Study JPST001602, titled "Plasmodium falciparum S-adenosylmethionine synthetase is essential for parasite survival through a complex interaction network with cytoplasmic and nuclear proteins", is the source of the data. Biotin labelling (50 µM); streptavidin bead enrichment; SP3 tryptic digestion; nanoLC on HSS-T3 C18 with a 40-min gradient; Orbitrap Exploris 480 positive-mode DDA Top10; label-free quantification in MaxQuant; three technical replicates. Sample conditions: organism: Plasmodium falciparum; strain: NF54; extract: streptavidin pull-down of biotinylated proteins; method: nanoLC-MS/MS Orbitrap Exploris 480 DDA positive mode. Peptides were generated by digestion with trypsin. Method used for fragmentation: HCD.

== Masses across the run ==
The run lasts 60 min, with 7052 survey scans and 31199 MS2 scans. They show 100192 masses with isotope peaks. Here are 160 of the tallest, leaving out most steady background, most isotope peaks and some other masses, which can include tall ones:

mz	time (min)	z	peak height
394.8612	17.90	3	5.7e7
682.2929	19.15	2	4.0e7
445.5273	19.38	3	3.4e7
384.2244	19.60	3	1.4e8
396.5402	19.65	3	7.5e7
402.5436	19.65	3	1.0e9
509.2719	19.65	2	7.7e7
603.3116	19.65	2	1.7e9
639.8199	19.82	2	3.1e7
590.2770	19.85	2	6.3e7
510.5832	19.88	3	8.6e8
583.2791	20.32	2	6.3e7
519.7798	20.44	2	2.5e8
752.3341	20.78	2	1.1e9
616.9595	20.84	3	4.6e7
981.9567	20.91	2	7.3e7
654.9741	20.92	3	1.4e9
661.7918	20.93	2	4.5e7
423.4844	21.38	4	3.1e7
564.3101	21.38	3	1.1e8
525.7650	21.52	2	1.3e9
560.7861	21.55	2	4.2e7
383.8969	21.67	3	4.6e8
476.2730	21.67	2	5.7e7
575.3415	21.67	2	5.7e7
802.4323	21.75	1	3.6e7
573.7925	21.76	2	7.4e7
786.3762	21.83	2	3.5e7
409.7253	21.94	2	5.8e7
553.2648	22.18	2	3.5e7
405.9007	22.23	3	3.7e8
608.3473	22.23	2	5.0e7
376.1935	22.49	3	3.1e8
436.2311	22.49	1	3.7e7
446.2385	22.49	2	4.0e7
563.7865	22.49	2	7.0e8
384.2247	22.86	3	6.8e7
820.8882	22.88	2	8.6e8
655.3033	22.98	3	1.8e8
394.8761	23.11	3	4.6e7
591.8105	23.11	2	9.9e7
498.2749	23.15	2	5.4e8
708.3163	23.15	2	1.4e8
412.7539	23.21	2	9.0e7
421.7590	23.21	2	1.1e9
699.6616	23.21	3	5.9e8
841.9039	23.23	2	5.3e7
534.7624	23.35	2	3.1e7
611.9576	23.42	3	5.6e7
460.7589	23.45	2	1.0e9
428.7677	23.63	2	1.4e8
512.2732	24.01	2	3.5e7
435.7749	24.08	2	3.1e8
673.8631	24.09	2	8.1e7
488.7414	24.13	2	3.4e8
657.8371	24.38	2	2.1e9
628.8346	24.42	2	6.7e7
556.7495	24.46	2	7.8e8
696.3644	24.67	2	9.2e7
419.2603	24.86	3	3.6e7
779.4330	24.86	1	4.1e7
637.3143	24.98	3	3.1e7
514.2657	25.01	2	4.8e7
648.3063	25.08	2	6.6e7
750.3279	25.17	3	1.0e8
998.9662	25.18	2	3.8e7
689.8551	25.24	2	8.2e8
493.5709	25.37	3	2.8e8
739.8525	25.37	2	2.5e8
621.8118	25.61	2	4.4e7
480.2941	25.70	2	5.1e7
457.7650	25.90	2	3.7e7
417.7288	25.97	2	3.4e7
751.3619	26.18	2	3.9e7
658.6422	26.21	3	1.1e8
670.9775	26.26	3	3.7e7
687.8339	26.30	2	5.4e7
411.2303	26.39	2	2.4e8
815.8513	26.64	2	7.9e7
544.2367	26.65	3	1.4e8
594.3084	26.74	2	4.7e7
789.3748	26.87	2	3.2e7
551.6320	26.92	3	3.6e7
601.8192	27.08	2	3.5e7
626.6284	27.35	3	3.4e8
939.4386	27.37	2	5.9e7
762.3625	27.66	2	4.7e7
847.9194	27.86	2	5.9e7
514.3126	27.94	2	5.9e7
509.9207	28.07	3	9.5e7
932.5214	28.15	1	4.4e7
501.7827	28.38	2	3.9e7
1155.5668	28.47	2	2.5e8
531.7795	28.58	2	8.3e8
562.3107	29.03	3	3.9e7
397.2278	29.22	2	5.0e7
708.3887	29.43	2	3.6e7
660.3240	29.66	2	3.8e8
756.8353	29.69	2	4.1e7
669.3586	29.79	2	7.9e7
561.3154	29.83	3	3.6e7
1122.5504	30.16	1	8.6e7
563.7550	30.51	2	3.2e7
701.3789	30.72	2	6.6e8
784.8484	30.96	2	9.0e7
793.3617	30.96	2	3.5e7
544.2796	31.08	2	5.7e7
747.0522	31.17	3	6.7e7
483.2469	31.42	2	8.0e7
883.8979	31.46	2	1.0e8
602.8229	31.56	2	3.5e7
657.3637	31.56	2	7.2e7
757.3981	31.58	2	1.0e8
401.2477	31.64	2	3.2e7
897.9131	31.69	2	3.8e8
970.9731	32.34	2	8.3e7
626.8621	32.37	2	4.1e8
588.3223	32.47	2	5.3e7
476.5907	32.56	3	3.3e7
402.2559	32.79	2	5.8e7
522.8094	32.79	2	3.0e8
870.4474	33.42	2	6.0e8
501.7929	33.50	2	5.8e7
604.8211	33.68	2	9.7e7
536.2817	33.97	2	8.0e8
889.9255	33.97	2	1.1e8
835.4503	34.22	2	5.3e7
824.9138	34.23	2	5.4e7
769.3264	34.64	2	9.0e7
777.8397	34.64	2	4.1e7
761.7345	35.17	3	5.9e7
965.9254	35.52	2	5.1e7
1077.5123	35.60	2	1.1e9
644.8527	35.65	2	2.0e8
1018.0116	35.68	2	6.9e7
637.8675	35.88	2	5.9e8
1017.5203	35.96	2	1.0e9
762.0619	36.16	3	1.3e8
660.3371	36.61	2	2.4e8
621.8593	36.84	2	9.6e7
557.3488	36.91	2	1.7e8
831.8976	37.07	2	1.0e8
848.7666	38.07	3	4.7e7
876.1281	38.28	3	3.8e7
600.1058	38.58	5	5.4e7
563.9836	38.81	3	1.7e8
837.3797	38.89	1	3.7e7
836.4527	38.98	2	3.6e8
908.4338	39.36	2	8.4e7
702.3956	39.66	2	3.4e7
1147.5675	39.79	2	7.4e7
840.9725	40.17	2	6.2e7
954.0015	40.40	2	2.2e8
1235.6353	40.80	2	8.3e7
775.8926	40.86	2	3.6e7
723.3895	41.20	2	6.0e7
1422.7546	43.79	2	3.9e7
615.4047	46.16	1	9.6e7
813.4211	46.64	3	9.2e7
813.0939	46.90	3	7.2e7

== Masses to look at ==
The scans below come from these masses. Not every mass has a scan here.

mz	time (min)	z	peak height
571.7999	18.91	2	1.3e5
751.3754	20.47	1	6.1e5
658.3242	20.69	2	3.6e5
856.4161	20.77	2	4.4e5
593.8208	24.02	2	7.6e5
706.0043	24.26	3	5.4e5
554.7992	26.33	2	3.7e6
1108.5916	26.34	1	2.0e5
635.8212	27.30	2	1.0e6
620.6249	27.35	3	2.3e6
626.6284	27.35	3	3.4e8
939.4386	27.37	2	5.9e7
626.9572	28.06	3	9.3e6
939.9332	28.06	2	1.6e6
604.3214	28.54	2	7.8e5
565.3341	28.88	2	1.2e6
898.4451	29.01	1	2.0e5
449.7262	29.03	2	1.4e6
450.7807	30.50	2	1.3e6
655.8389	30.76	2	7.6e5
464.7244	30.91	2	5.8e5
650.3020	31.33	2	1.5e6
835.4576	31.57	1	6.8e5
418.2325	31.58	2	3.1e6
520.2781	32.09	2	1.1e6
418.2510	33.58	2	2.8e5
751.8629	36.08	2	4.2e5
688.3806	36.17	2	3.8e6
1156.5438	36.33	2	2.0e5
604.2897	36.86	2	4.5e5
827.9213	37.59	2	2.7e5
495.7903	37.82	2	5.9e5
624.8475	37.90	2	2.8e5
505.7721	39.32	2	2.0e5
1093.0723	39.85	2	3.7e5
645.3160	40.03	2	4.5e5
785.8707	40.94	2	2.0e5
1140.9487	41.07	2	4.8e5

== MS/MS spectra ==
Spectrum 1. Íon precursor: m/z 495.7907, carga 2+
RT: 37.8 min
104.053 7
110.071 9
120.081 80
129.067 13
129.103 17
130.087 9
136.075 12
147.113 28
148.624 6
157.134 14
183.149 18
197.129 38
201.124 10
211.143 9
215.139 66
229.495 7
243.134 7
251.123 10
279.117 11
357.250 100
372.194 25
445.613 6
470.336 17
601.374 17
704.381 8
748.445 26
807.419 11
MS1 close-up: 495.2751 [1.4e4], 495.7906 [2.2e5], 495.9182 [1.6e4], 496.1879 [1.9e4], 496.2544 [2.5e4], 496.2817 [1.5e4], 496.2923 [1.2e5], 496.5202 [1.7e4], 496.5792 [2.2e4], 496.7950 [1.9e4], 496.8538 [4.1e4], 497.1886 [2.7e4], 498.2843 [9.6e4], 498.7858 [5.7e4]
Labelled peaks:
mz,ion
147.113,y1
357.250,y3
470.336,y4
601.374,y5
748.445,y6
243.134,b2
129.103,y1-H2O
130.087,y1-NH3
372.194,b3-H2O
215.139,a2
183.149,internal IP-CO
211.143,internal IP
251.123,internal FM-CO
279.117,internal FM
104.053,immonium M
120.081,immonium F
Putative IDs:
- EIFMIPLK | near certain, 99%

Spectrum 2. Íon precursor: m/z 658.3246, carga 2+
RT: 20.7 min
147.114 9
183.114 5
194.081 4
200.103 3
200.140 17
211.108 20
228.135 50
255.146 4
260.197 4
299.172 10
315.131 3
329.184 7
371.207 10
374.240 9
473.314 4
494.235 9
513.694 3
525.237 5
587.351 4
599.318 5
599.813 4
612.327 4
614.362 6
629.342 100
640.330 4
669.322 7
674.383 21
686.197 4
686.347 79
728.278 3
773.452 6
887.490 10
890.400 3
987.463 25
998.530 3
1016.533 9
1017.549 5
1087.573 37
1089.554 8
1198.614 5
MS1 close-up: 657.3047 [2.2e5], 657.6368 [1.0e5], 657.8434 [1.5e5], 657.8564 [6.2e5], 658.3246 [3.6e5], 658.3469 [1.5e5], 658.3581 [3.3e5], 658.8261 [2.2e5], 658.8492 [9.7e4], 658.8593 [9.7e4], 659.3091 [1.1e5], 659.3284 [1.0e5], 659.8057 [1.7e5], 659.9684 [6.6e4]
Labelled peaks:
mz,ion
147.114,y1
260.197,y2
890.400,y7
987.463,y8
494.235,y8(2+)
228.135,b2
329.184,b3
211.108,b2-NH3
200.140,a2
728.278,internal PEEENE
Putative IDs:
- NLTPEEENELK | near certain, 98%

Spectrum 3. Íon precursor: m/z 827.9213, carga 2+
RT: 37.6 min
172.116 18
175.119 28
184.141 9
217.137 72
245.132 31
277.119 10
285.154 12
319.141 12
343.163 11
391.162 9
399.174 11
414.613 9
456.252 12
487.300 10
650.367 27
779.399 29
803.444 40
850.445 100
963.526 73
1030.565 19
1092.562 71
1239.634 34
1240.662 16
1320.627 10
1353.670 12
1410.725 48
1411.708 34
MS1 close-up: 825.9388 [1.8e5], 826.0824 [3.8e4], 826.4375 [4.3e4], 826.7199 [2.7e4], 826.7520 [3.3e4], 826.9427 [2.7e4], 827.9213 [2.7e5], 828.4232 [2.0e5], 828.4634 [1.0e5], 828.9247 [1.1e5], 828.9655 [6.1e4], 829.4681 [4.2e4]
Labelled peaks:
mz,ion
175.119,y1
487.300,y4
650.367,y5
779.399,y6
850.445,y7
963.526,y8
1092.562,y9
1239.634,y10
1353.670,y11
1410.725,y12
245.132,b2
399.174,b4-NH3
217.137,a2
277.119,internal FE
285.154,internal LGN
319.141,internal GNF
391.162,internal NFE
Putative IDs:
- MLGNFEIAEYALQR | near certain, 99%

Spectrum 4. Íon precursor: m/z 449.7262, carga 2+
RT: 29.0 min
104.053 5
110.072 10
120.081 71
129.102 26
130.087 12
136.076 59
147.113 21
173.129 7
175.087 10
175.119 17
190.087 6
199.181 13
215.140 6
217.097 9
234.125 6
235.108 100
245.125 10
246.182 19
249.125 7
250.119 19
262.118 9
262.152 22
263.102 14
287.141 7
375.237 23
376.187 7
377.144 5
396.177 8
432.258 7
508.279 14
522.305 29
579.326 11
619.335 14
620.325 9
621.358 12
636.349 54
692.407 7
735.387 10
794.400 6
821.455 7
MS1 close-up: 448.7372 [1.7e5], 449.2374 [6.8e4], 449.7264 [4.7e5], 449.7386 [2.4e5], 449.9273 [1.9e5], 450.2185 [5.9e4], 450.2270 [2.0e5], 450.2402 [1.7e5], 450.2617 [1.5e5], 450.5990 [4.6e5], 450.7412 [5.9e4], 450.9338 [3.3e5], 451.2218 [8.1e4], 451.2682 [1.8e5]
Labelled peaks:
mz,ion
175.119,y1
262.152,y2
375.237,y3
522.305,y4
636.349,y5
263.102,b2
377.144,b3
245.125,y2-NH3
235.108,a2
234.125,internal FN-CO
262.118,internal FN
120.081,immonium F
Putative IDs:
- DFNFISR | near certain, 98%

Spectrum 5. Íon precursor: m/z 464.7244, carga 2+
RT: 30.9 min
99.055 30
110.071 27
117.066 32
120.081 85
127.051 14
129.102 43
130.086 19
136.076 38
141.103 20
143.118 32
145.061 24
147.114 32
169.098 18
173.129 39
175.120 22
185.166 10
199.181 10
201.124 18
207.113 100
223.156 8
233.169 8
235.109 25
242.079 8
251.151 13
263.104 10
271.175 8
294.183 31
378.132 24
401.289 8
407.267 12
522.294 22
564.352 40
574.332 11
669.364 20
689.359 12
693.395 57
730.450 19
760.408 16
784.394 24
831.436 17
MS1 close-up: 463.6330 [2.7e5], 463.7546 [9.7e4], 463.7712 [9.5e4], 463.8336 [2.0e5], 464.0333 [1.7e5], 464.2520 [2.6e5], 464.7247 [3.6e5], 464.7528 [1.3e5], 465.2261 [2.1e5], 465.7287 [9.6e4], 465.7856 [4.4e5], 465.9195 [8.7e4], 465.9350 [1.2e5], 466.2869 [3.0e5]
Labelled peaks:
mz,ion
147.114,y1
294.183,y2
407.267,y3
522.294,y4
669.364,y5
784.394,y6
145.061,b2
129.102,y1-H2O
130.086,y1-NH3
127.051,b2-H2O
242.079,b3-H2O
117.066,a2
378.132,internal DFD
120.081,immonium F
Putative IDs:
- GSDFDIFK | near certain, 99%

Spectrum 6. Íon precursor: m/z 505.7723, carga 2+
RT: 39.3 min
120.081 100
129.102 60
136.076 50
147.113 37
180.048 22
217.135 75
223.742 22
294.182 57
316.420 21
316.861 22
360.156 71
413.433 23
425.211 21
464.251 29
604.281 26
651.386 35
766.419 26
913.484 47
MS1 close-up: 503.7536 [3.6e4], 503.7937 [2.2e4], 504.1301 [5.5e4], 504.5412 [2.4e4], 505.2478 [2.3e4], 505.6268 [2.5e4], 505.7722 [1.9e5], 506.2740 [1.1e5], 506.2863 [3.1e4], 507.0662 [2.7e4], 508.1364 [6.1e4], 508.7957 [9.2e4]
Labelled peaks:
mz,ion
147.113,y1
294.182,y2
651.386,y5
766.419,y6
913.484,y7
360.156,b3
604.281,b5
129.102,y1-H2O
217.135,a2
120.081,immonium F
Putative IDs:
- PFDFPIFK | near certain, 99%

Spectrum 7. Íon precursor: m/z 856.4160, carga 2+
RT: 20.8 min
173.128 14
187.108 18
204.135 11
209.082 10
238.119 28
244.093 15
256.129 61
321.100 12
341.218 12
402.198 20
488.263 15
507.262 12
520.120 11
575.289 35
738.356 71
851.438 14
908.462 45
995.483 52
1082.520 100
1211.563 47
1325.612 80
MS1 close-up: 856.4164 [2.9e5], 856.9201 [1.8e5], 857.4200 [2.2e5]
Labelled peaks:
mz,ion
488.263,y5
575.289,y6
738.356,y7
851.438,y8
908.462,y9
995.483,y10
1082.520,y11
1211.563,y12
1325.612,y13
187.108,b2
256.129,b3-H2O
244.093,internal NE
402.198,internal SSIN
Putative IDs:
- VSSINESSGIYSGQAGR | near certain, 99%

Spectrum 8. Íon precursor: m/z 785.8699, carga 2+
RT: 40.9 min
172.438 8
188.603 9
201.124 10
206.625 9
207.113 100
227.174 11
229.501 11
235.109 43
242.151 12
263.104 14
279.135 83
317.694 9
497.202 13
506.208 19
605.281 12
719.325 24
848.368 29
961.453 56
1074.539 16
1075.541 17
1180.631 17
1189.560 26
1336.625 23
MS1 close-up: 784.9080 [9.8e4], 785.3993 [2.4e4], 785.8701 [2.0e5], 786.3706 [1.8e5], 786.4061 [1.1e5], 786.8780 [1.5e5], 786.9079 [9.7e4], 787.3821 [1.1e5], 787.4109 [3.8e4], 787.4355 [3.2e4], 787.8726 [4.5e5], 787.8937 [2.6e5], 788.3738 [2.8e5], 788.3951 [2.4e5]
Labelled peaks:
mz,ion
506.208,y4
605.281,y5
719.325,y6
848.368,y7
961.453,y8
1074.539,y9
1189.560,y10
1336.625,y11
235.109,b2
497.202,b4
207.113,a2
227.174,internal IL
263.104,internal FD
1075.541,y9 13C
Putative IDs:
- SFFDILENVDDEK | near certain, 99%

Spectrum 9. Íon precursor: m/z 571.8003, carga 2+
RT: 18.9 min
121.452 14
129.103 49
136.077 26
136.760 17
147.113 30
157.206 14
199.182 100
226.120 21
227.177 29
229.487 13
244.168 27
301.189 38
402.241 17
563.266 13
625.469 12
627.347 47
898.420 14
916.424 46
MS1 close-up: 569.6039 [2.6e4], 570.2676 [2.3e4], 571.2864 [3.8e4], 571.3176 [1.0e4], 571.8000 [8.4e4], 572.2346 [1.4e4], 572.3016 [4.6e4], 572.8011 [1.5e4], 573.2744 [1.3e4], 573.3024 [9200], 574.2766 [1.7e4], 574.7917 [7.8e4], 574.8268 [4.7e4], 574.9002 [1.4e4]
Labelled peaks:
mz,ion
147.113,y1
301.189,y3
402.241,y4
627.347,y6
916.424,y8
227.177,b2
129.103,y1-H2O
898.420,y8-H2O
199.182,a2
226.120,internal PQ
Putative IDs:
- LIEC[+57.0215]PQTPGK | near certain, 99%

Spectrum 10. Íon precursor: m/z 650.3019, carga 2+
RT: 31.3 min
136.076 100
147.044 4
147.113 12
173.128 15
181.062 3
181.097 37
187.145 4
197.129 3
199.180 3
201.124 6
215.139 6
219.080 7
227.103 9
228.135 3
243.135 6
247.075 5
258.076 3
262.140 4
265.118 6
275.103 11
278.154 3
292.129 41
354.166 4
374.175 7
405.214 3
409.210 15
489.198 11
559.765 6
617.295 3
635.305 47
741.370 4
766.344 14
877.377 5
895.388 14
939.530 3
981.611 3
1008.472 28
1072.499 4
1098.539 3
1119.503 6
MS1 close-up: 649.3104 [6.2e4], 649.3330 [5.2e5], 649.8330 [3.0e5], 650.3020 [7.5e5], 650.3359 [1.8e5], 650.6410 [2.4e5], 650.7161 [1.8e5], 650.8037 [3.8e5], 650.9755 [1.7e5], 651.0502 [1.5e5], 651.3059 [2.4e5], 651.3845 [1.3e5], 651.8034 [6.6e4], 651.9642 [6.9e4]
Labelled peaks:
mz,ion
147.113,y1
262.140,y2
409.210,y3
635.305,y5
766.344,y6
895.388,y7
1008.472,y8
292.129,b2
405.214,b3
617.295,y5-H2O
877.377,y7-H2O
1119.503,y9-NH3
559.765,y9-H2O(2+)
275.103,b2-NH3
215.139,internal IE-CO
227.103,internal PE
243.135,internal IE
374.175,internal IEM
489.198,internal PEFD
136.076,immonium Y
Putative IDs:
- YQIEMPEFDK | near certain, 99%

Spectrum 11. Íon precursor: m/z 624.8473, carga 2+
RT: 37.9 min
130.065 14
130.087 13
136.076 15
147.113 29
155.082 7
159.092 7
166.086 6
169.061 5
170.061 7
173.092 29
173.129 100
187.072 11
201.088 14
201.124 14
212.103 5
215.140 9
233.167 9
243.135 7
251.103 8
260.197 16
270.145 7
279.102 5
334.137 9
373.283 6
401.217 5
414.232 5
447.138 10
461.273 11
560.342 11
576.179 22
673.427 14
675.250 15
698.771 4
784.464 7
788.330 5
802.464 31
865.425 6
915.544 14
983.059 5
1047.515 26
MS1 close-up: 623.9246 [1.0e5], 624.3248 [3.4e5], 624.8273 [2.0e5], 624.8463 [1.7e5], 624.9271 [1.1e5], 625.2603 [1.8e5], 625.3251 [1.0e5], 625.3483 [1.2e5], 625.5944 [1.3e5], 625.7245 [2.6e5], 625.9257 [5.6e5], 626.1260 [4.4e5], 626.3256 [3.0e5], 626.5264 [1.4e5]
Labelled peaks:
mz,ion
147.113,y1
260.197,y2
461.273,y4
560.342,y5
673.427,y6
802.464,y7
915.544,y8
187.072,b2
334.137,b3
130.087,y1-NH3
784.464,y7-H2O
169.061,b2-H2O
414.232,internal LVNS
Putative IDs:
- EGFIELVNSIK | near certain, 99%

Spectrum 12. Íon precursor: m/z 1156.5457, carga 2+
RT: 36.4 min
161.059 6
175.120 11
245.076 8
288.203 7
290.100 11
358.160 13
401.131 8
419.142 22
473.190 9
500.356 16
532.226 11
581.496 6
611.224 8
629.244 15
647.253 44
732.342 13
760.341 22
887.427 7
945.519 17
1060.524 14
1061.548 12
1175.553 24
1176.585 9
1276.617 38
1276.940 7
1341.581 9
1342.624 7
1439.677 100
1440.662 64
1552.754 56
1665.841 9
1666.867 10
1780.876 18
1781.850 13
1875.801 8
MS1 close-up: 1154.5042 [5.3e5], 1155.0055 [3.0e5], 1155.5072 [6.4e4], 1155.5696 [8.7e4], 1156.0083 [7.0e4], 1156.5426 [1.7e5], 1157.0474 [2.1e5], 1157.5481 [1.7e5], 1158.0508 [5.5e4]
Labelled peaks:
mz,ion
175.120,y1
288.203,y2
500.356,y4
945.519,y8
1060.524,y9
1175.553,y10
1276.617,y11
1439.677,y12
1552.754,y13
1665.841,y14
1780.876,y15
290.100,b3
419.142,b4
532.226,b5
647.253,b6
760.341,b7
401.131,b4-H2O
629.244,b6-H2O
732.342,a7
245.076,internal DE
358.160,internal DEL
473.190,internal DELD
Putative IDs:
- SSDELDIIYTDDNSEDLVLR | near certain, 99%

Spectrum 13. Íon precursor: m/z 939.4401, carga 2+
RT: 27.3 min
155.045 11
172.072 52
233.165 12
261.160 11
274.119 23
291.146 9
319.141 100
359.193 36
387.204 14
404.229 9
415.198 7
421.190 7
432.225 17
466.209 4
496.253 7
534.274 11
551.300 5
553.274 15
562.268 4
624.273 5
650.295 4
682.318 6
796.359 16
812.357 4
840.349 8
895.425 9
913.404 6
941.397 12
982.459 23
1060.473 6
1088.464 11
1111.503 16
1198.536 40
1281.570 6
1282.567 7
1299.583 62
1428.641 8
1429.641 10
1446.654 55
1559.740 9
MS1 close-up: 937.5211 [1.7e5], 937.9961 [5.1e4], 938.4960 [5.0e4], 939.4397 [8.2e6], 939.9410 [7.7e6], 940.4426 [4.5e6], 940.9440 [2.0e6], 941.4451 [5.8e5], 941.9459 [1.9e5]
Labelled peaks:
mz,ion
359.193,y3
496.253,y4
553.274,y5
682.318,y6
796.359,y7
895.425,y8
982.459,y9
1111.503,y10
1198.536,y11
1299.583,y12
650.295,y12(2+)
1446.654,y13
1559.740,y14
172.072,b2
319.141,b3
432.225,b4
1281.570,y12-H2O
1282.567,y12-NH3
1428.641,y13-H2O
155.045,b2-NH3
415.198,b4-NH3
562.268,b5-NH3
291.146,a3
404.229,a4
233.165,internal FL-CO
261.160,internal FL
1429.641,y13-H2O 13C
Putative IDs:
- GNFLFTSESVNEGHPDK | near certain, 99%

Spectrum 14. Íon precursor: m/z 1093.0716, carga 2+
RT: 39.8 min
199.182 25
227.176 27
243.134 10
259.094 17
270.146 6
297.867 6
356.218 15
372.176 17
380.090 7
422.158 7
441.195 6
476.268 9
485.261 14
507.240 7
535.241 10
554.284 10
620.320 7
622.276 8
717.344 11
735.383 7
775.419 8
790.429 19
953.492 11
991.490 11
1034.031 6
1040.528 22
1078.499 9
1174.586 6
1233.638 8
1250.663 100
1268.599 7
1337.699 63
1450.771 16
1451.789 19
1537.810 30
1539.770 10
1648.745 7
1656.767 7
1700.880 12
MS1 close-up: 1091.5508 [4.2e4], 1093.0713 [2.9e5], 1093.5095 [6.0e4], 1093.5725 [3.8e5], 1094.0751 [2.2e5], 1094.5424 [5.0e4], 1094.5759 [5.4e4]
Labelled peaks:
mz,ion
476.268,y4
790.429,y7
953.492,y8
1040.528,y9
1250.663,y11
1337.699,y12
1450.771,y13
1537.810,y14
1700.880,y15
227.176,b2
356.218,b3
485.261,b4
1233.638,y11-NH3
717.344,b6-H2O
199.182,a2
243.134,internal LE
259.094,internal EE
372.176,internal LEE
422.158,internal EEY
535.241,internal LEEY
Putative IDs:
- ILEEYSLSPLSYSNLTDLK | near certain, 99%

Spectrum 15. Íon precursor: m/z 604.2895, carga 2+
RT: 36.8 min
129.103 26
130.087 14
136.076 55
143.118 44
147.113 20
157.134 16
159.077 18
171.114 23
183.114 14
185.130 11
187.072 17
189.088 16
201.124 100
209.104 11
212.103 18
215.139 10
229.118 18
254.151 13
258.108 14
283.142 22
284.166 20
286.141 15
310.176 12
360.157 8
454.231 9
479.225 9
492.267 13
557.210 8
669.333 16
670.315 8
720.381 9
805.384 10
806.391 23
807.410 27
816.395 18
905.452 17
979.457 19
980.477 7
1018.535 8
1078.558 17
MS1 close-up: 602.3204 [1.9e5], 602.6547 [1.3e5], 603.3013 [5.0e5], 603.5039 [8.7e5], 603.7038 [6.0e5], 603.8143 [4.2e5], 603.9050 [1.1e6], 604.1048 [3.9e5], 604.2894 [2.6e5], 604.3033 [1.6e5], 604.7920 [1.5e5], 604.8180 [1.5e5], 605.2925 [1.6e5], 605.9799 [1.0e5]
Labelled peaks:
mz,ion
147.113,y1
310.176,y2
669.333,y5
816.395,y6
979.457,y7
229.118,b2
129.103,y1-H2O
130.087,y1-NH3
201.124,a2
360.157,internal MDI
557.210,internal YFMD
136.076,immonium Y
Putative IDs:
- DIYFMDIYK | near certain, 99%
Probable co-eluting peptide: VADALTNAVAHVDDM[+15.9949]PNALSALSDLHAHK/5 at m/z 603.30, with b2 171.114, b3 286.141, y4 492.267, y6 720.381, y7 807.410, y10 1078.558

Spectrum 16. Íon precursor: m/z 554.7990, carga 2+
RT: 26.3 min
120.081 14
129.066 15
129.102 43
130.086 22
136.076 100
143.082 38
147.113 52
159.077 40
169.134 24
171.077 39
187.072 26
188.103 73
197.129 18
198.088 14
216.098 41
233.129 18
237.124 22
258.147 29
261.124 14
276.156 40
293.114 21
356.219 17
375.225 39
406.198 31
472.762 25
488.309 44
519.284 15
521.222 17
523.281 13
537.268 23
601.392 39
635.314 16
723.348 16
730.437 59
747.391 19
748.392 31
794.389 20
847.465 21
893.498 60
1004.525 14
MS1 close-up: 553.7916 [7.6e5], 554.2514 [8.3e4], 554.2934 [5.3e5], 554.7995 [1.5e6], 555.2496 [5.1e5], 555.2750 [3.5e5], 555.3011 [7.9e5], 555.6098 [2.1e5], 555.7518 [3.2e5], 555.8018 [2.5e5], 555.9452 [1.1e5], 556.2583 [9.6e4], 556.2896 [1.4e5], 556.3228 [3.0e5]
Labelled peaks:
mz,ion
147.113,y1
276.156,y2
375.225,y3
488.309,y4
601.392,y5
730.437,y6
893.498,y7
216.098,b2
129.102,y1-H2O
130.086,y1-NH3
258.147,y2-H2O
198.088,b2-H2O
188.103,a2
293.114,internal YE
356.219,internal EIL
406.198,internal YEI
519.284,internal YEIL
136.076,immonium Y
Putative IDs:
- NTYEILVEK | near certain, 99%

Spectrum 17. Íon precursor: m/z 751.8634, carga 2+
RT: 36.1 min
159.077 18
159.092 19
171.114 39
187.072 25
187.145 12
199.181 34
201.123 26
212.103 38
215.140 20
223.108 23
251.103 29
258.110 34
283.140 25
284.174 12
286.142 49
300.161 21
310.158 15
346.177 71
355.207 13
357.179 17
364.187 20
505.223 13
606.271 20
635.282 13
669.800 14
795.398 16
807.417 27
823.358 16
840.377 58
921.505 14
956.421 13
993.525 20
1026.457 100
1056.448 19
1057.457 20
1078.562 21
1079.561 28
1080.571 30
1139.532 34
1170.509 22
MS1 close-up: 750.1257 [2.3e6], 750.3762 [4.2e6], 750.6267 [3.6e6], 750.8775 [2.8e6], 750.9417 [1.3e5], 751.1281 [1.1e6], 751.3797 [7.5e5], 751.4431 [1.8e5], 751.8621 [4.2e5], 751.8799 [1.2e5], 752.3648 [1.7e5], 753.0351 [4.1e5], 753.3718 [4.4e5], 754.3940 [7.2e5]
Labelled peaks:
mz,ion
505.223,y4
606.271,y5
840.377,y7
1026.457,y8
1139.532,y9
251.103,b2
364.187,b3
823.358,y7-NH3
346.177,b3-H2O
223.108,a2
159.092,immonium W
Putative IDs:
- YSIIWSFTNDEK | near certain, 99%

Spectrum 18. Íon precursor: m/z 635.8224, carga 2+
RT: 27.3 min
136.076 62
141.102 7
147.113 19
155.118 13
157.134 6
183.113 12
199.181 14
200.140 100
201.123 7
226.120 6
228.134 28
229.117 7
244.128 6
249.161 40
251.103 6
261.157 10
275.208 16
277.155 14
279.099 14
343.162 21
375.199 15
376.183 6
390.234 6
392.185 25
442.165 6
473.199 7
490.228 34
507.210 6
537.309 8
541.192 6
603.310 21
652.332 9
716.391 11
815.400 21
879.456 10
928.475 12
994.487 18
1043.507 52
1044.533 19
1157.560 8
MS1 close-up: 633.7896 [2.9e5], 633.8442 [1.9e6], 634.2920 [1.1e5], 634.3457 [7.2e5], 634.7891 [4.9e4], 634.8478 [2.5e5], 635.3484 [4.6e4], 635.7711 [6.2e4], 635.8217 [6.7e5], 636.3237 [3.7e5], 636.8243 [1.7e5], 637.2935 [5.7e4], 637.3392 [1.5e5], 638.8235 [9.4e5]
Labelled peaks:
mz,ion
147.113,y1
275.208,y2
390.234,y3
537.309,y4
652.332,y5
815.400,y6
928.475,y7
1043.507,y8
228.134,b2
343.162,b3
200.140,a2
201.123,internal ID-CO
229.117,internal ID
244.128,internal DK
249.161,internal IY-CO
251.103,internal YD-CO
277.155,internal IY
279.099,internal YD
392.185,internal DIY
507.210,internal DIYD
541.192,internal YDFD
136.076,immonium Y
Putative IDs:
- NIDIYDFDKK | near certain, 99%

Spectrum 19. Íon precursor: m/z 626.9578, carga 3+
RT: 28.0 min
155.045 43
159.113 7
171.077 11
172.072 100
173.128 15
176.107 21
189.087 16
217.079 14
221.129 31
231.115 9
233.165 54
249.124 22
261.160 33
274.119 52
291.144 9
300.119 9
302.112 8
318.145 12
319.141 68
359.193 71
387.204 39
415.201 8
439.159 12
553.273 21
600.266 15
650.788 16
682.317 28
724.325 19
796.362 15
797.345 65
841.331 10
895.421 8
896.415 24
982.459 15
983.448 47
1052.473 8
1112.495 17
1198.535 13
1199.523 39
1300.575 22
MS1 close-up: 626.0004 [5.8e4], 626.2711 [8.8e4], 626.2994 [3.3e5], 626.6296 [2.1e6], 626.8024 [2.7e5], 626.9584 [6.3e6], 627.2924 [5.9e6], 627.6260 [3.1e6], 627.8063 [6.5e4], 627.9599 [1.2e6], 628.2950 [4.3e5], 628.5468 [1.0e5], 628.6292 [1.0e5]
Compared with scan 13, this peptide measures about 0.99 Da heavier. The peaks in common include that scan's b2, b3, y3, y5 and y6. Moved by the same mass, divided by the ion's charge: scan 13's y7 to 797.345, y10 to 1112.495, y11 to 1199.523, y12 to 1300.575, y12(2+) to 650.788.
Labelled peaks:
mz,ion
359.193,y3
553.273,y5
682.317,y6
797.345,y7
1112.495,y10
1199.523,y11
600.266,y11(2+)
1300.575,y12
650.788,y12(2+)
724.325,y13(2+)
172.072,b2
319.141,b3
896.415,b8
983.448,b9
155.045,b2-NH3
302.112,b3-NH3
415.201,b4-NH3
291.144,a3
171.077,internal TS-H2O
189.087,internal TS
221.129,internal FT-CO
231.115,internal FT-H2O
233.165,internal FL-CO
249.124,internal FT
261.160,internal FL
439.159,internal N[+0.9840]EGH
Putative IDs:
- GNFLFTSESVN[+0.9840]EGHPDK | near certain, 98%

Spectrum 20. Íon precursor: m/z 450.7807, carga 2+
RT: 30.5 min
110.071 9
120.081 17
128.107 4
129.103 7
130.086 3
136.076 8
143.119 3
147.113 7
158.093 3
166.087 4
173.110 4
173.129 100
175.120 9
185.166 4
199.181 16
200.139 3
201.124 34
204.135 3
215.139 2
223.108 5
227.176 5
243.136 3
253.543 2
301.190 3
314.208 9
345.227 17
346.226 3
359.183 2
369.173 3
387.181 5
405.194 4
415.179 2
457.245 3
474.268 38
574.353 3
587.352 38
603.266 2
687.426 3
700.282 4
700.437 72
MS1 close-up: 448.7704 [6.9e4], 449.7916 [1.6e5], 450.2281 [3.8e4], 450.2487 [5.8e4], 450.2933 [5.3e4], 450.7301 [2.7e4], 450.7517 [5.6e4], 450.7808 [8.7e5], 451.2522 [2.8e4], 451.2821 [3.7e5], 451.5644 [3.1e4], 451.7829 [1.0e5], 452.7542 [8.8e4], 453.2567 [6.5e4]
Labelled peaks:
mz,ion
175.120,y1
345.227,y3
474.268,y4
587.352,y5
700.437,y6
201.124,b2
314.208,b3
158.093,y1-NH3
457.245,y4-NH3
173.129,a2
199.181,internal IL-CO
215.139,internal IE-CO
227.176,internal IL
243.136,internal IE
Putative IDs:
- SILIEGLR | near certain, 99%

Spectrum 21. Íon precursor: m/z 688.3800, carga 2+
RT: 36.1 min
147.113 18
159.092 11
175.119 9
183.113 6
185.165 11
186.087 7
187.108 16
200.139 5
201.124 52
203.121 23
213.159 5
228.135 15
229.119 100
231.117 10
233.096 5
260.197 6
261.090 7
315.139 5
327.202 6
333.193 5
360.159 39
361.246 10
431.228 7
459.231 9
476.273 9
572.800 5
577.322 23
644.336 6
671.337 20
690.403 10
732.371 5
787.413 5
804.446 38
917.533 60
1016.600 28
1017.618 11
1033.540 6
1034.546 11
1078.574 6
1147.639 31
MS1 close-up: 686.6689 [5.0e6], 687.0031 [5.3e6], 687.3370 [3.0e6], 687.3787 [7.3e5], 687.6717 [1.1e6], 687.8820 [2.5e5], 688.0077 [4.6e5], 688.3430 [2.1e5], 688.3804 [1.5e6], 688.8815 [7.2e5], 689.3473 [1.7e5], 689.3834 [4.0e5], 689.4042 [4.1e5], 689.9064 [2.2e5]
Labelled peaks:
mz,ion
147.113,y1
260.197,y2
361.246,y3
476.273,y4
577.322,y5
690.403,y6
804.446,y7
917.533,y8
1016.600,y9
1147.639,y10
229.119,b2
360.159,b3
459.231,b4
787.413,y7-NH3
201.124,a2
185.165,internal VI-CO
200.139,internal IN-CO
203.121,internal MV-CO
213.159,internal VI
228.135,internal IN
231.117,internal MV
233.096,internal EM-CO
261.090,internal EM
327.202,internal VIN
Putative IDs:
- VEMVINITDTLK | near certain, 99%

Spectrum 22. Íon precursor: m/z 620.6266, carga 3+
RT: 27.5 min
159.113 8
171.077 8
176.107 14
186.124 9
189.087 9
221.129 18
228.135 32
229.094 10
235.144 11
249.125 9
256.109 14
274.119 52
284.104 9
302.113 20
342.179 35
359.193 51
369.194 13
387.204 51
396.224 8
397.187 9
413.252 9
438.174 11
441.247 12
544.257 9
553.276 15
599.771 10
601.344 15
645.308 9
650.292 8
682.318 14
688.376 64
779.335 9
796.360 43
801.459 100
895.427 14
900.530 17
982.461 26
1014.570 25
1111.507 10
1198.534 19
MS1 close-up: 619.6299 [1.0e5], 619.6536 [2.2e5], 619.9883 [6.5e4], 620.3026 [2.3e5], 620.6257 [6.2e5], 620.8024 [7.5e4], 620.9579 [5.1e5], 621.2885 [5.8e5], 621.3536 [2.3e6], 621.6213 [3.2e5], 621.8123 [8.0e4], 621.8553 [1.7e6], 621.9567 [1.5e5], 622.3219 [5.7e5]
Labelled peaks: no assignments
Putative IDs: unidentified

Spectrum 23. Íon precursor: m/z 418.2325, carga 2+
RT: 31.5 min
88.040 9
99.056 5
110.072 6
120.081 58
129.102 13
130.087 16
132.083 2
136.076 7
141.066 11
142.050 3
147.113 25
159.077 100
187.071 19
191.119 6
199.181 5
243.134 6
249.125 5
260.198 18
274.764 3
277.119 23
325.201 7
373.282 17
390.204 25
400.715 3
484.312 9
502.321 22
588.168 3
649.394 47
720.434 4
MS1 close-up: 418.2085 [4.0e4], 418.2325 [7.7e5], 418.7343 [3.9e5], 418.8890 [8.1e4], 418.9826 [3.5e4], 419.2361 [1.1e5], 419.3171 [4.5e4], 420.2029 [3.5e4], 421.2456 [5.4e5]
Labelled peaks:
mz,ion
147.113,y1
260.198,y2
373.282,y3
502.321,y4
649.394,y5
325.201,y5(2+)
720.434,y6
187.071,b2
129.102,y1-H2O
130.087,y1-NH3
484.312,y4-H2O
88.040,a1
159.077,a2
243.134,internal EL
249.125,internal FE-CO
277.119,internal FE
390.204,internal FEL
120.081,immonium F
Putative IDs:
- DAFELLK | near certain, 99%

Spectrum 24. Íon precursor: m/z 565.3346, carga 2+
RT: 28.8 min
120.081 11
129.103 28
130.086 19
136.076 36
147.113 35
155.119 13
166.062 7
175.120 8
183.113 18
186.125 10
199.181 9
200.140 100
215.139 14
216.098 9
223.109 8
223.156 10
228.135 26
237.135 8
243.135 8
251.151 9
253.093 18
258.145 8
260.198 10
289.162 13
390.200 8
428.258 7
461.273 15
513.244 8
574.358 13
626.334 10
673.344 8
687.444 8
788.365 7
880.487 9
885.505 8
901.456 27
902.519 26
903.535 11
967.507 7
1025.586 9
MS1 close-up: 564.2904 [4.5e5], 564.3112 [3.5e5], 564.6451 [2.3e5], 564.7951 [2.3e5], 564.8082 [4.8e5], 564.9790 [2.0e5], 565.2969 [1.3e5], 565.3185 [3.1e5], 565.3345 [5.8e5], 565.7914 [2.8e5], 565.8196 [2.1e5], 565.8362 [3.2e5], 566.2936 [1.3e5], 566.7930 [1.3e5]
Labelled peaks:
mz,ion
147.113,y1
461.273,y4
574.358,y5
687.444,y6
228.135,b2
129.103,y1-H2O
130.086,y1-NH3
885.505,y8-NH3
200.140,a2
215.139,internal TL
216.098,internal NT
Putative IDs:
- NLNTLITNVK | near certain, 99%

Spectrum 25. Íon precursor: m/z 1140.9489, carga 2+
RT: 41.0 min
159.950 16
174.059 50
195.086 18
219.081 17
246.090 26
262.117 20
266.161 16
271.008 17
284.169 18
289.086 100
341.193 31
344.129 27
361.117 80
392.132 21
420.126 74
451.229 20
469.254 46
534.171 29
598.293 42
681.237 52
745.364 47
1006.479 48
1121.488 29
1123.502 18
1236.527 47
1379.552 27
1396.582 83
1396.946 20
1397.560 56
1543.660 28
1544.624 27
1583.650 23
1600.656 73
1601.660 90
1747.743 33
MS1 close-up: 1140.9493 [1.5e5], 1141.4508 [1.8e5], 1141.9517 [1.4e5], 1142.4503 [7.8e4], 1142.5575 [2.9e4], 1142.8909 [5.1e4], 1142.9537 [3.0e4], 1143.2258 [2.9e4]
Labelled peaks:
mz,ion
284.169,y2
341.193,y3
469.254,y4
598.293,y5
745.364,y6
1006.479,y8
1121.488,y9
1236.527,y10
1396.582,y11
1600.656,y13
1747.743,y14
174.059,b1
289.086,b2
420.126,b3
534.171,b4
681.237,b5
266.161,y2-H2O
1379.552,y11-NH3
1583.650,y13-NH3
392.132,a3
195.086,internal GH
246.090,internal MN
262.117,internal NF
361.117,internal DMN
1601.660,y13 13C
Putative IDs:
- [+42.0106]-MDMNFGFC[+57.0215]DDNFFEQGHK | near certain, 99%

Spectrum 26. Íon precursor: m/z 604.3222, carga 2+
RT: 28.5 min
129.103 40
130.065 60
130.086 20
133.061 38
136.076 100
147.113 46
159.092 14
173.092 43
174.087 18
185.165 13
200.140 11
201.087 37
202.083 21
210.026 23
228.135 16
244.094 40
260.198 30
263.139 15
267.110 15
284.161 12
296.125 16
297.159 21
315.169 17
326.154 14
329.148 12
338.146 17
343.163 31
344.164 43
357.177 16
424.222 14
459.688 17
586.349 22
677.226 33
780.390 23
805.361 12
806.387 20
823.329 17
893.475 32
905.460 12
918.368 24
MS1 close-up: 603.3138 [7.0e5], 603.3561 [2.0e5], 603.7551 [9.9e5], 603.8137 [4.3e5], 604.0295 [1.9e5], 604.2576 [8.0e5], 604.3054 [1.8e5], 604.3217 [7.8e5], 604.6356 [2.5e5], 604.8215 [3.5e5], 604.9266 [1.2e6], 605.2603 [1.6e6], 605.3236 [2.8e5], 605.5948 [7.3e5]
Labelled peaks:
mz,ion
147.113,y1
424.222,y3
780.390,y6
893.475,y7
202.083,b2
315.169,b3
129.103,y1-H2O
130.086,y1-NH3
297.159,b3-H2O
174.087,a2
357.177,internal INE
136.076,immonium Y
Putative IDs:
- NSIINEIYNK | near certain, 99%

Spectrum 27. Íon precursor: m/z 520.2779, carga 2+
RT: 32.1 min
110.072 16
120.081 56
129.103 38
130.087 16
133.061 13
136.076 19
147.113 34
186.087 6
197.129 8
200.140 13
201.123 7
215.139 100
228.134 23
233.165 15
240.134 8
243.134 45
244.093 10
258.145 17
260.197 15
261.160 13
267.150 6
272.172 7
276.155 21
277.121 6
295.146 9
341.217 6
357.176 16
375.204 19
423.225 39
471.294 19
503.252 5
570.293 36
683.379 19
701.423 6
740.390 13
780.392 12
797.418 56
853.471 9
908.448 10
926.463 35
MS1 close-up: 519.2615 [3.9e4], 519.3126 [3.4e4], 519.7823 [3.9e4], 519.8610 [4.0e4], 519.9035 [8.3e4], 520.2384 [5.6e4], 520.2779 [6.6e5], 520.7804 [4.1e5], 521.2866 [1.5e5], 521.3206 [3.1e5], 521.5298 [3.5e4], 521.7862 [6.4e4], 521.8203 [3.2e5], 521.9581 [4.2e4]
Labelled peaks:
mz,ion
147.113,y1
276.155,y2
423.225,y3
570.293,y4
683.379,y5
797.418,y6
926.463,y7
243.134,b2
357.176,b3
129.103,y1-H2O
130.087,y1-NH3
258.145,y2-H2O
780.392,y6-NH3
908.448,y7-H2O
215.139,a2
200.140,internal NL-CO
228.134,internal NL
233.165,internal LF-CO
244.093,internal EN
261.160,internal LF
267.150,internal FF-CO
277.121,internal FE
295.146,internal FF
375.204,internal NLF
120.081,immonium F
Putative IDs:
- LENLFFEK | near certain, 99%

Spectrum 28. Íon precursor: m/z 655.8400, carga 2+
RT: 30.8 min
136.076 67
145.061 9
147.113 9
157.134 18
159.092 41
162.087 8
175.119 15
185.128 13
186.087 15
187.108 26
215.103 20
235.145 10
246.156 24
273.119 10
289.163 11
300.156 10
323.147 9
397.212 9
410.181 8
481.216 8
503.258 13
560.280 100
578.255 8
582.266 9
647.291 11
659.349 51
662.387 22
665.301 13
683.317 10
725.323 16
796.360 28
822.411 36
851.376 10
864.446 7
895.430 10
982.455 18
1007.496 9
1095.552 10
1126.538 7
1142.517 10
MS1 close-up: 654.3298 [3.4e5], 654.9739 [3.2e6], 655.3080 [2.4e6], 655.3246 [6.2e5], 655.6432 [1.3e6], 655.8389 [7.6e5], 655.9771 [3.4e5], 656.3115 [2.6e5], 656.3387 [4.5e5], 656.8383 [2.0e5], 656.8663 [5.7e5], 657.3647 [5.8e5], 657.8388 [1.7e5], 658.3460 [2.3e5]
Labelled peaks:
mz,ion
147.113,y1
662.387,y6
864.446,y8
1126.538,y10
185.128,b2
300.156,b3
157.134,a2
Putative IDs:
- IADFSDPAFISK | likely, 70%

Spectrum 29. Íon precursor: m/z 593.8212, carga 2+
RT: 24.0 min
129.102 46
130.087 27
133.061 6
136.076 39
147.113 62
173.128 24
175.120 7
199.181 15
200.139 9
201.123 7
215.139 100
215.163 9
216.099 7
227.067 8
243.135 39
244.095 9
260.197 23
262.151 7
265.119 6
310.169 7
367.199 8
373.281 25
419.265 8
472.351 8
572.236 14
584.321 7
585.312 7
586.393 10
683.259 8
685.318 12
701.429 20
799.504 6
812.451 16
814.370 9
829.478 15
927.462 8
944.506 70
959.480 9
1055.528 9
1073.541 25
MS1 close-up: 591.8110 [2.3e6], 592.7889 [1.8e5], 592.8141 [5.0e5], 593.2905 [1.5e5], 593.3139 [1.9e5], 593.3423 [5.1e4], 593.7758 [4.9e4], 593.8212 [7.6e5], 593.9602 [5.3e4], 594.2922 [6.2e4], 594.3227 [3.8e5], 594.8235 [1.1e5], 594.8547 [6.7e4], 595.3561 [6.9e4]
Labelled peaks:
mz,ion
147.113,y1
260.197,y2
373.281,y3
472.351,y4
586.393,y5
829.478,y7
944.506,y8
1073.541,y9
243.135,b2
129.102,y1-H2O
130.087,y1-NH3
812.451,y7-NH3
215.139,a2
585.312,p-NH3(2+)
216.099,internal DQ-CO
244.095,internal DQ
Putative IDs:
- LEDQDNVLIK | near certain, 99%

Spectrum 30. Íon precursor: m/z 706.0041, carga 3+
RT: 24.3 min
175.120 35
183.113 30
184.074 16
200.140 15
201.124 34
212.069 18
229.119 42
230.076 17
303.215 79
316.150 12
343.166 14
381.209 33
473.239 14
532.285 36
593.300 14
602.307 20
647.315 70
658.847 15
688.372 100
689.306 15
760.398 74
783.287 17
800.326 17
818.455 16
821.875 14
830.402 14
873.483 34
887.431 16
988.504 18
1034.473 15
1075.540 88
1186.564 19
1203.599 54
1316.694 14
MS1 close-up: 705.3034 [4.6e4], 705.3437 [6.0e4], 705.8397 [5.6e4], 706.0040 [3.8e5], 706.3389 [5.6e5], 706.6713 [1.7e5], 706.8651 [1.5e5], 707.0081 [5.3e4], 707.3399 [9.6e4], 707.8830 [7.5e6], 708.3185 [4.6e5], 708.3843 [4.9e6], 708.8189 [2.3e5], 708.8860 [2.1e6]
Labelled peaks:
mz,ion
175.120,y1
303.215,y2
532.285,y4
647.315,y5
760.398,y6
873.483,y7
988.504,y8
1075.540,y9
1203.599,y10
602.307,y10(2+)
1316.694,y11
658.847,y11(2+)
830.402,y14(2+)
887.431,y15(2+)
229.119,b2
343.166,b3
800.326,b7
1186.564,y10-NH3
593.300,y10-H2O(2+)
783.287,b7-NH3
201.124,a2
230.076,internal DN
316.150,internal SDL
Putative IDs:
- LDNNNDNIQSDLLDNDKR | near certain, 99%

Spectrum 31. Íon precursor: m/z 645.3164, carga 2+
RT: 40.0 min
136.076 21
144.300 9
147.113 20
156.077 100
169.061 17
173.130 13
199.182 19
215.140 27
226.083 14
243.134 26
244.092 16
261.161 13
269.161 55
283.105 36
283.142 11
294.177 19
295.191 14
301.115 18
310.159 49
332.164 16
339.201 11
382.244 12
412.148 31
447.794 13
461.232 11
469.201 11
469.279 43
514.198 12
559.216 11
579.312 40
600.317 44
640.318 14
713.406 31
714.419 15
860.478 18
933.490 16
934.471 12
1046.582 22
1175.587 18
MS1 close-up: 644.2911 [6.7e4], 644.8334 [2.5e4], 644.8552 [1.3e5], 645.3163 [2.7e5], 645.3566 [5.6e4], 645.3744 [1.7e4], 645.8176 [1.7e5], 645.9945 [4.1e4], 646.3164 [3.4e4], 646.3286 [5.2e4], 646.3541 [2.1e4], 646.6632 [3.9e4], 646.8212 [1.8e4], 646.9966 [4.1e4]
Labelled peaks:
mz,ion
156.077,y1
269.161,y2
382.244,y3
469.279,y4
600.317,y5
713.406,y6
860.478,y7
301.115,b3
169.061,b2-H2O
283.105,b3-H2O
412.148,b4-H2O
559.216,b5-H2O
226.083,internal NE-H2O
244.092,internal NE
261.161,internal FL
332.164,internal LMS
Putative IDs:
- EGNEFLMSILH | near certain, 99%

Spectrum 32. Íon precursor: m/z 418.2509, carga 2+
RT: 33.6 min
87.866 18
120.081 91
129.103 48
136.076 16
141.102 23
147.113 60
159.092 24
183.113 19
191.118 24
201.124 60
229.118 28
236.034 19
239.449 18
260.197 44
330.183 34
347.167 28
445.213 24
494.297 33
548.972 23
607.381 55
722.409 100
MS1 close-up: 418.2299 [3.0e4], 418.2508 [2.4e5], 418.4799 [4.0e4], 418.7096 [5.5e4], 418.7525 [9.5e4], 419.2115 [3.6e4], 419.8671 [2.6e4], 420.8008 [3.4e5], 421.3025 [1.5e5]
Labelled peaks:
mz,ion
147.113,y1
260.197,y2
494.297,y4
607.381,y5
722.409,y6
229.118,b2
129.103,y1-H2O
201.124,a2
120.081,immonium F
Putative IDs:
- IDISFLK | very likely, 90%

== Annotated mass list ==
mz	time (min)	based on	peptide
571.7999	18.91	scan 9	LIEC[+57.0215]PQTPGK
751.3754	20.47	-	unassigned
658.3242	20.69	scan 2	NLTPEEENELK
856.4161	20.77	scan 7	VSSINESSGIYSGQAGR
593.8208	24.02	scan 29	LEDQDNVLIK
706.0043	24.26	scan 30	LDNNNDNIQSDLLDNDKR
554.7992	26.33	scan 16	NTYEILVEK
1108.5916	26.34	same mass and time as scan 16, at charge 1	NTYEILVEK
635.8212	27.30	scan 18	NIDIYDFDKK
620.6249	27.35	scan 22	unassigned
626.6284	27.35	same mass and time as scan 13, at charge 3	GNFLFTSESVNEGHPDK
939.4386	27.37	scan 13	GNFLFTSESVNEGHPDK
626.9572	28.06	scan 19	GNFLFTSESVN[+0.9840]EGHPDK
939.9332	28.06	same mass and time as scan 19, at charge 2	GNFLFTSESVN[+0.9840]EGHPDK
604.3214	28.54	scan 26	NSIINEIYNK
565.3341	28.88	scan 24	NLNTLITNVK
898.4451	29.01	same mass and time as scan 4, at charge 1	DFNFISR
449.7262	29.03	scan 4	DFNFISR
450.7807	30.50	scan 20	SILIEGLR
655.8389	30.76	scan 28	IADFSDPAFISK (uncertain)
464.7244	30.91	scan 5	GSDFDIFK
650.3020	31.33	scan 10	YQIEMPEFDK
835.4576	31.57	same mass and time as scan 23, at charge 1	DAFELLK
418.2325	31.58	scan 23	DAFELLK
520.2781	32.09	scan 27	LENLFFEK
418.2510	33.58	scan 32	IDISFLK
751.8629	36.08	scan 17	YSIIWSFTNDEK
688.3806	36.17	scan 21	VEMVINITDTLK
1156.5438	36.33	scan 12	SSDELDIIYTDDNSEDLVLR
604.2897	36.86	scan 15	DIYFMDIYK
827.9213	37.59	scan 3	MLGNFEIAEYALQR
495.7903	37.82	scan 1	EIFMIPLK
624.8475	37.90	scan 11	EGFIELVNSIK
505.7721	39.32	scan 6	PFDFPIFK
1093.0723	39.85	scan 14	ILEEYSLSPLSYSNLTDLK
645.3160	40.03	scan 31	EGNEFLMSILH
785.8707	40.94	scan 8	SFFDILENVDDEK
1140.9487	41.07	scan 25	[+42.0106]-MDMNFGFC[+57.0215]DDNFFEQGHK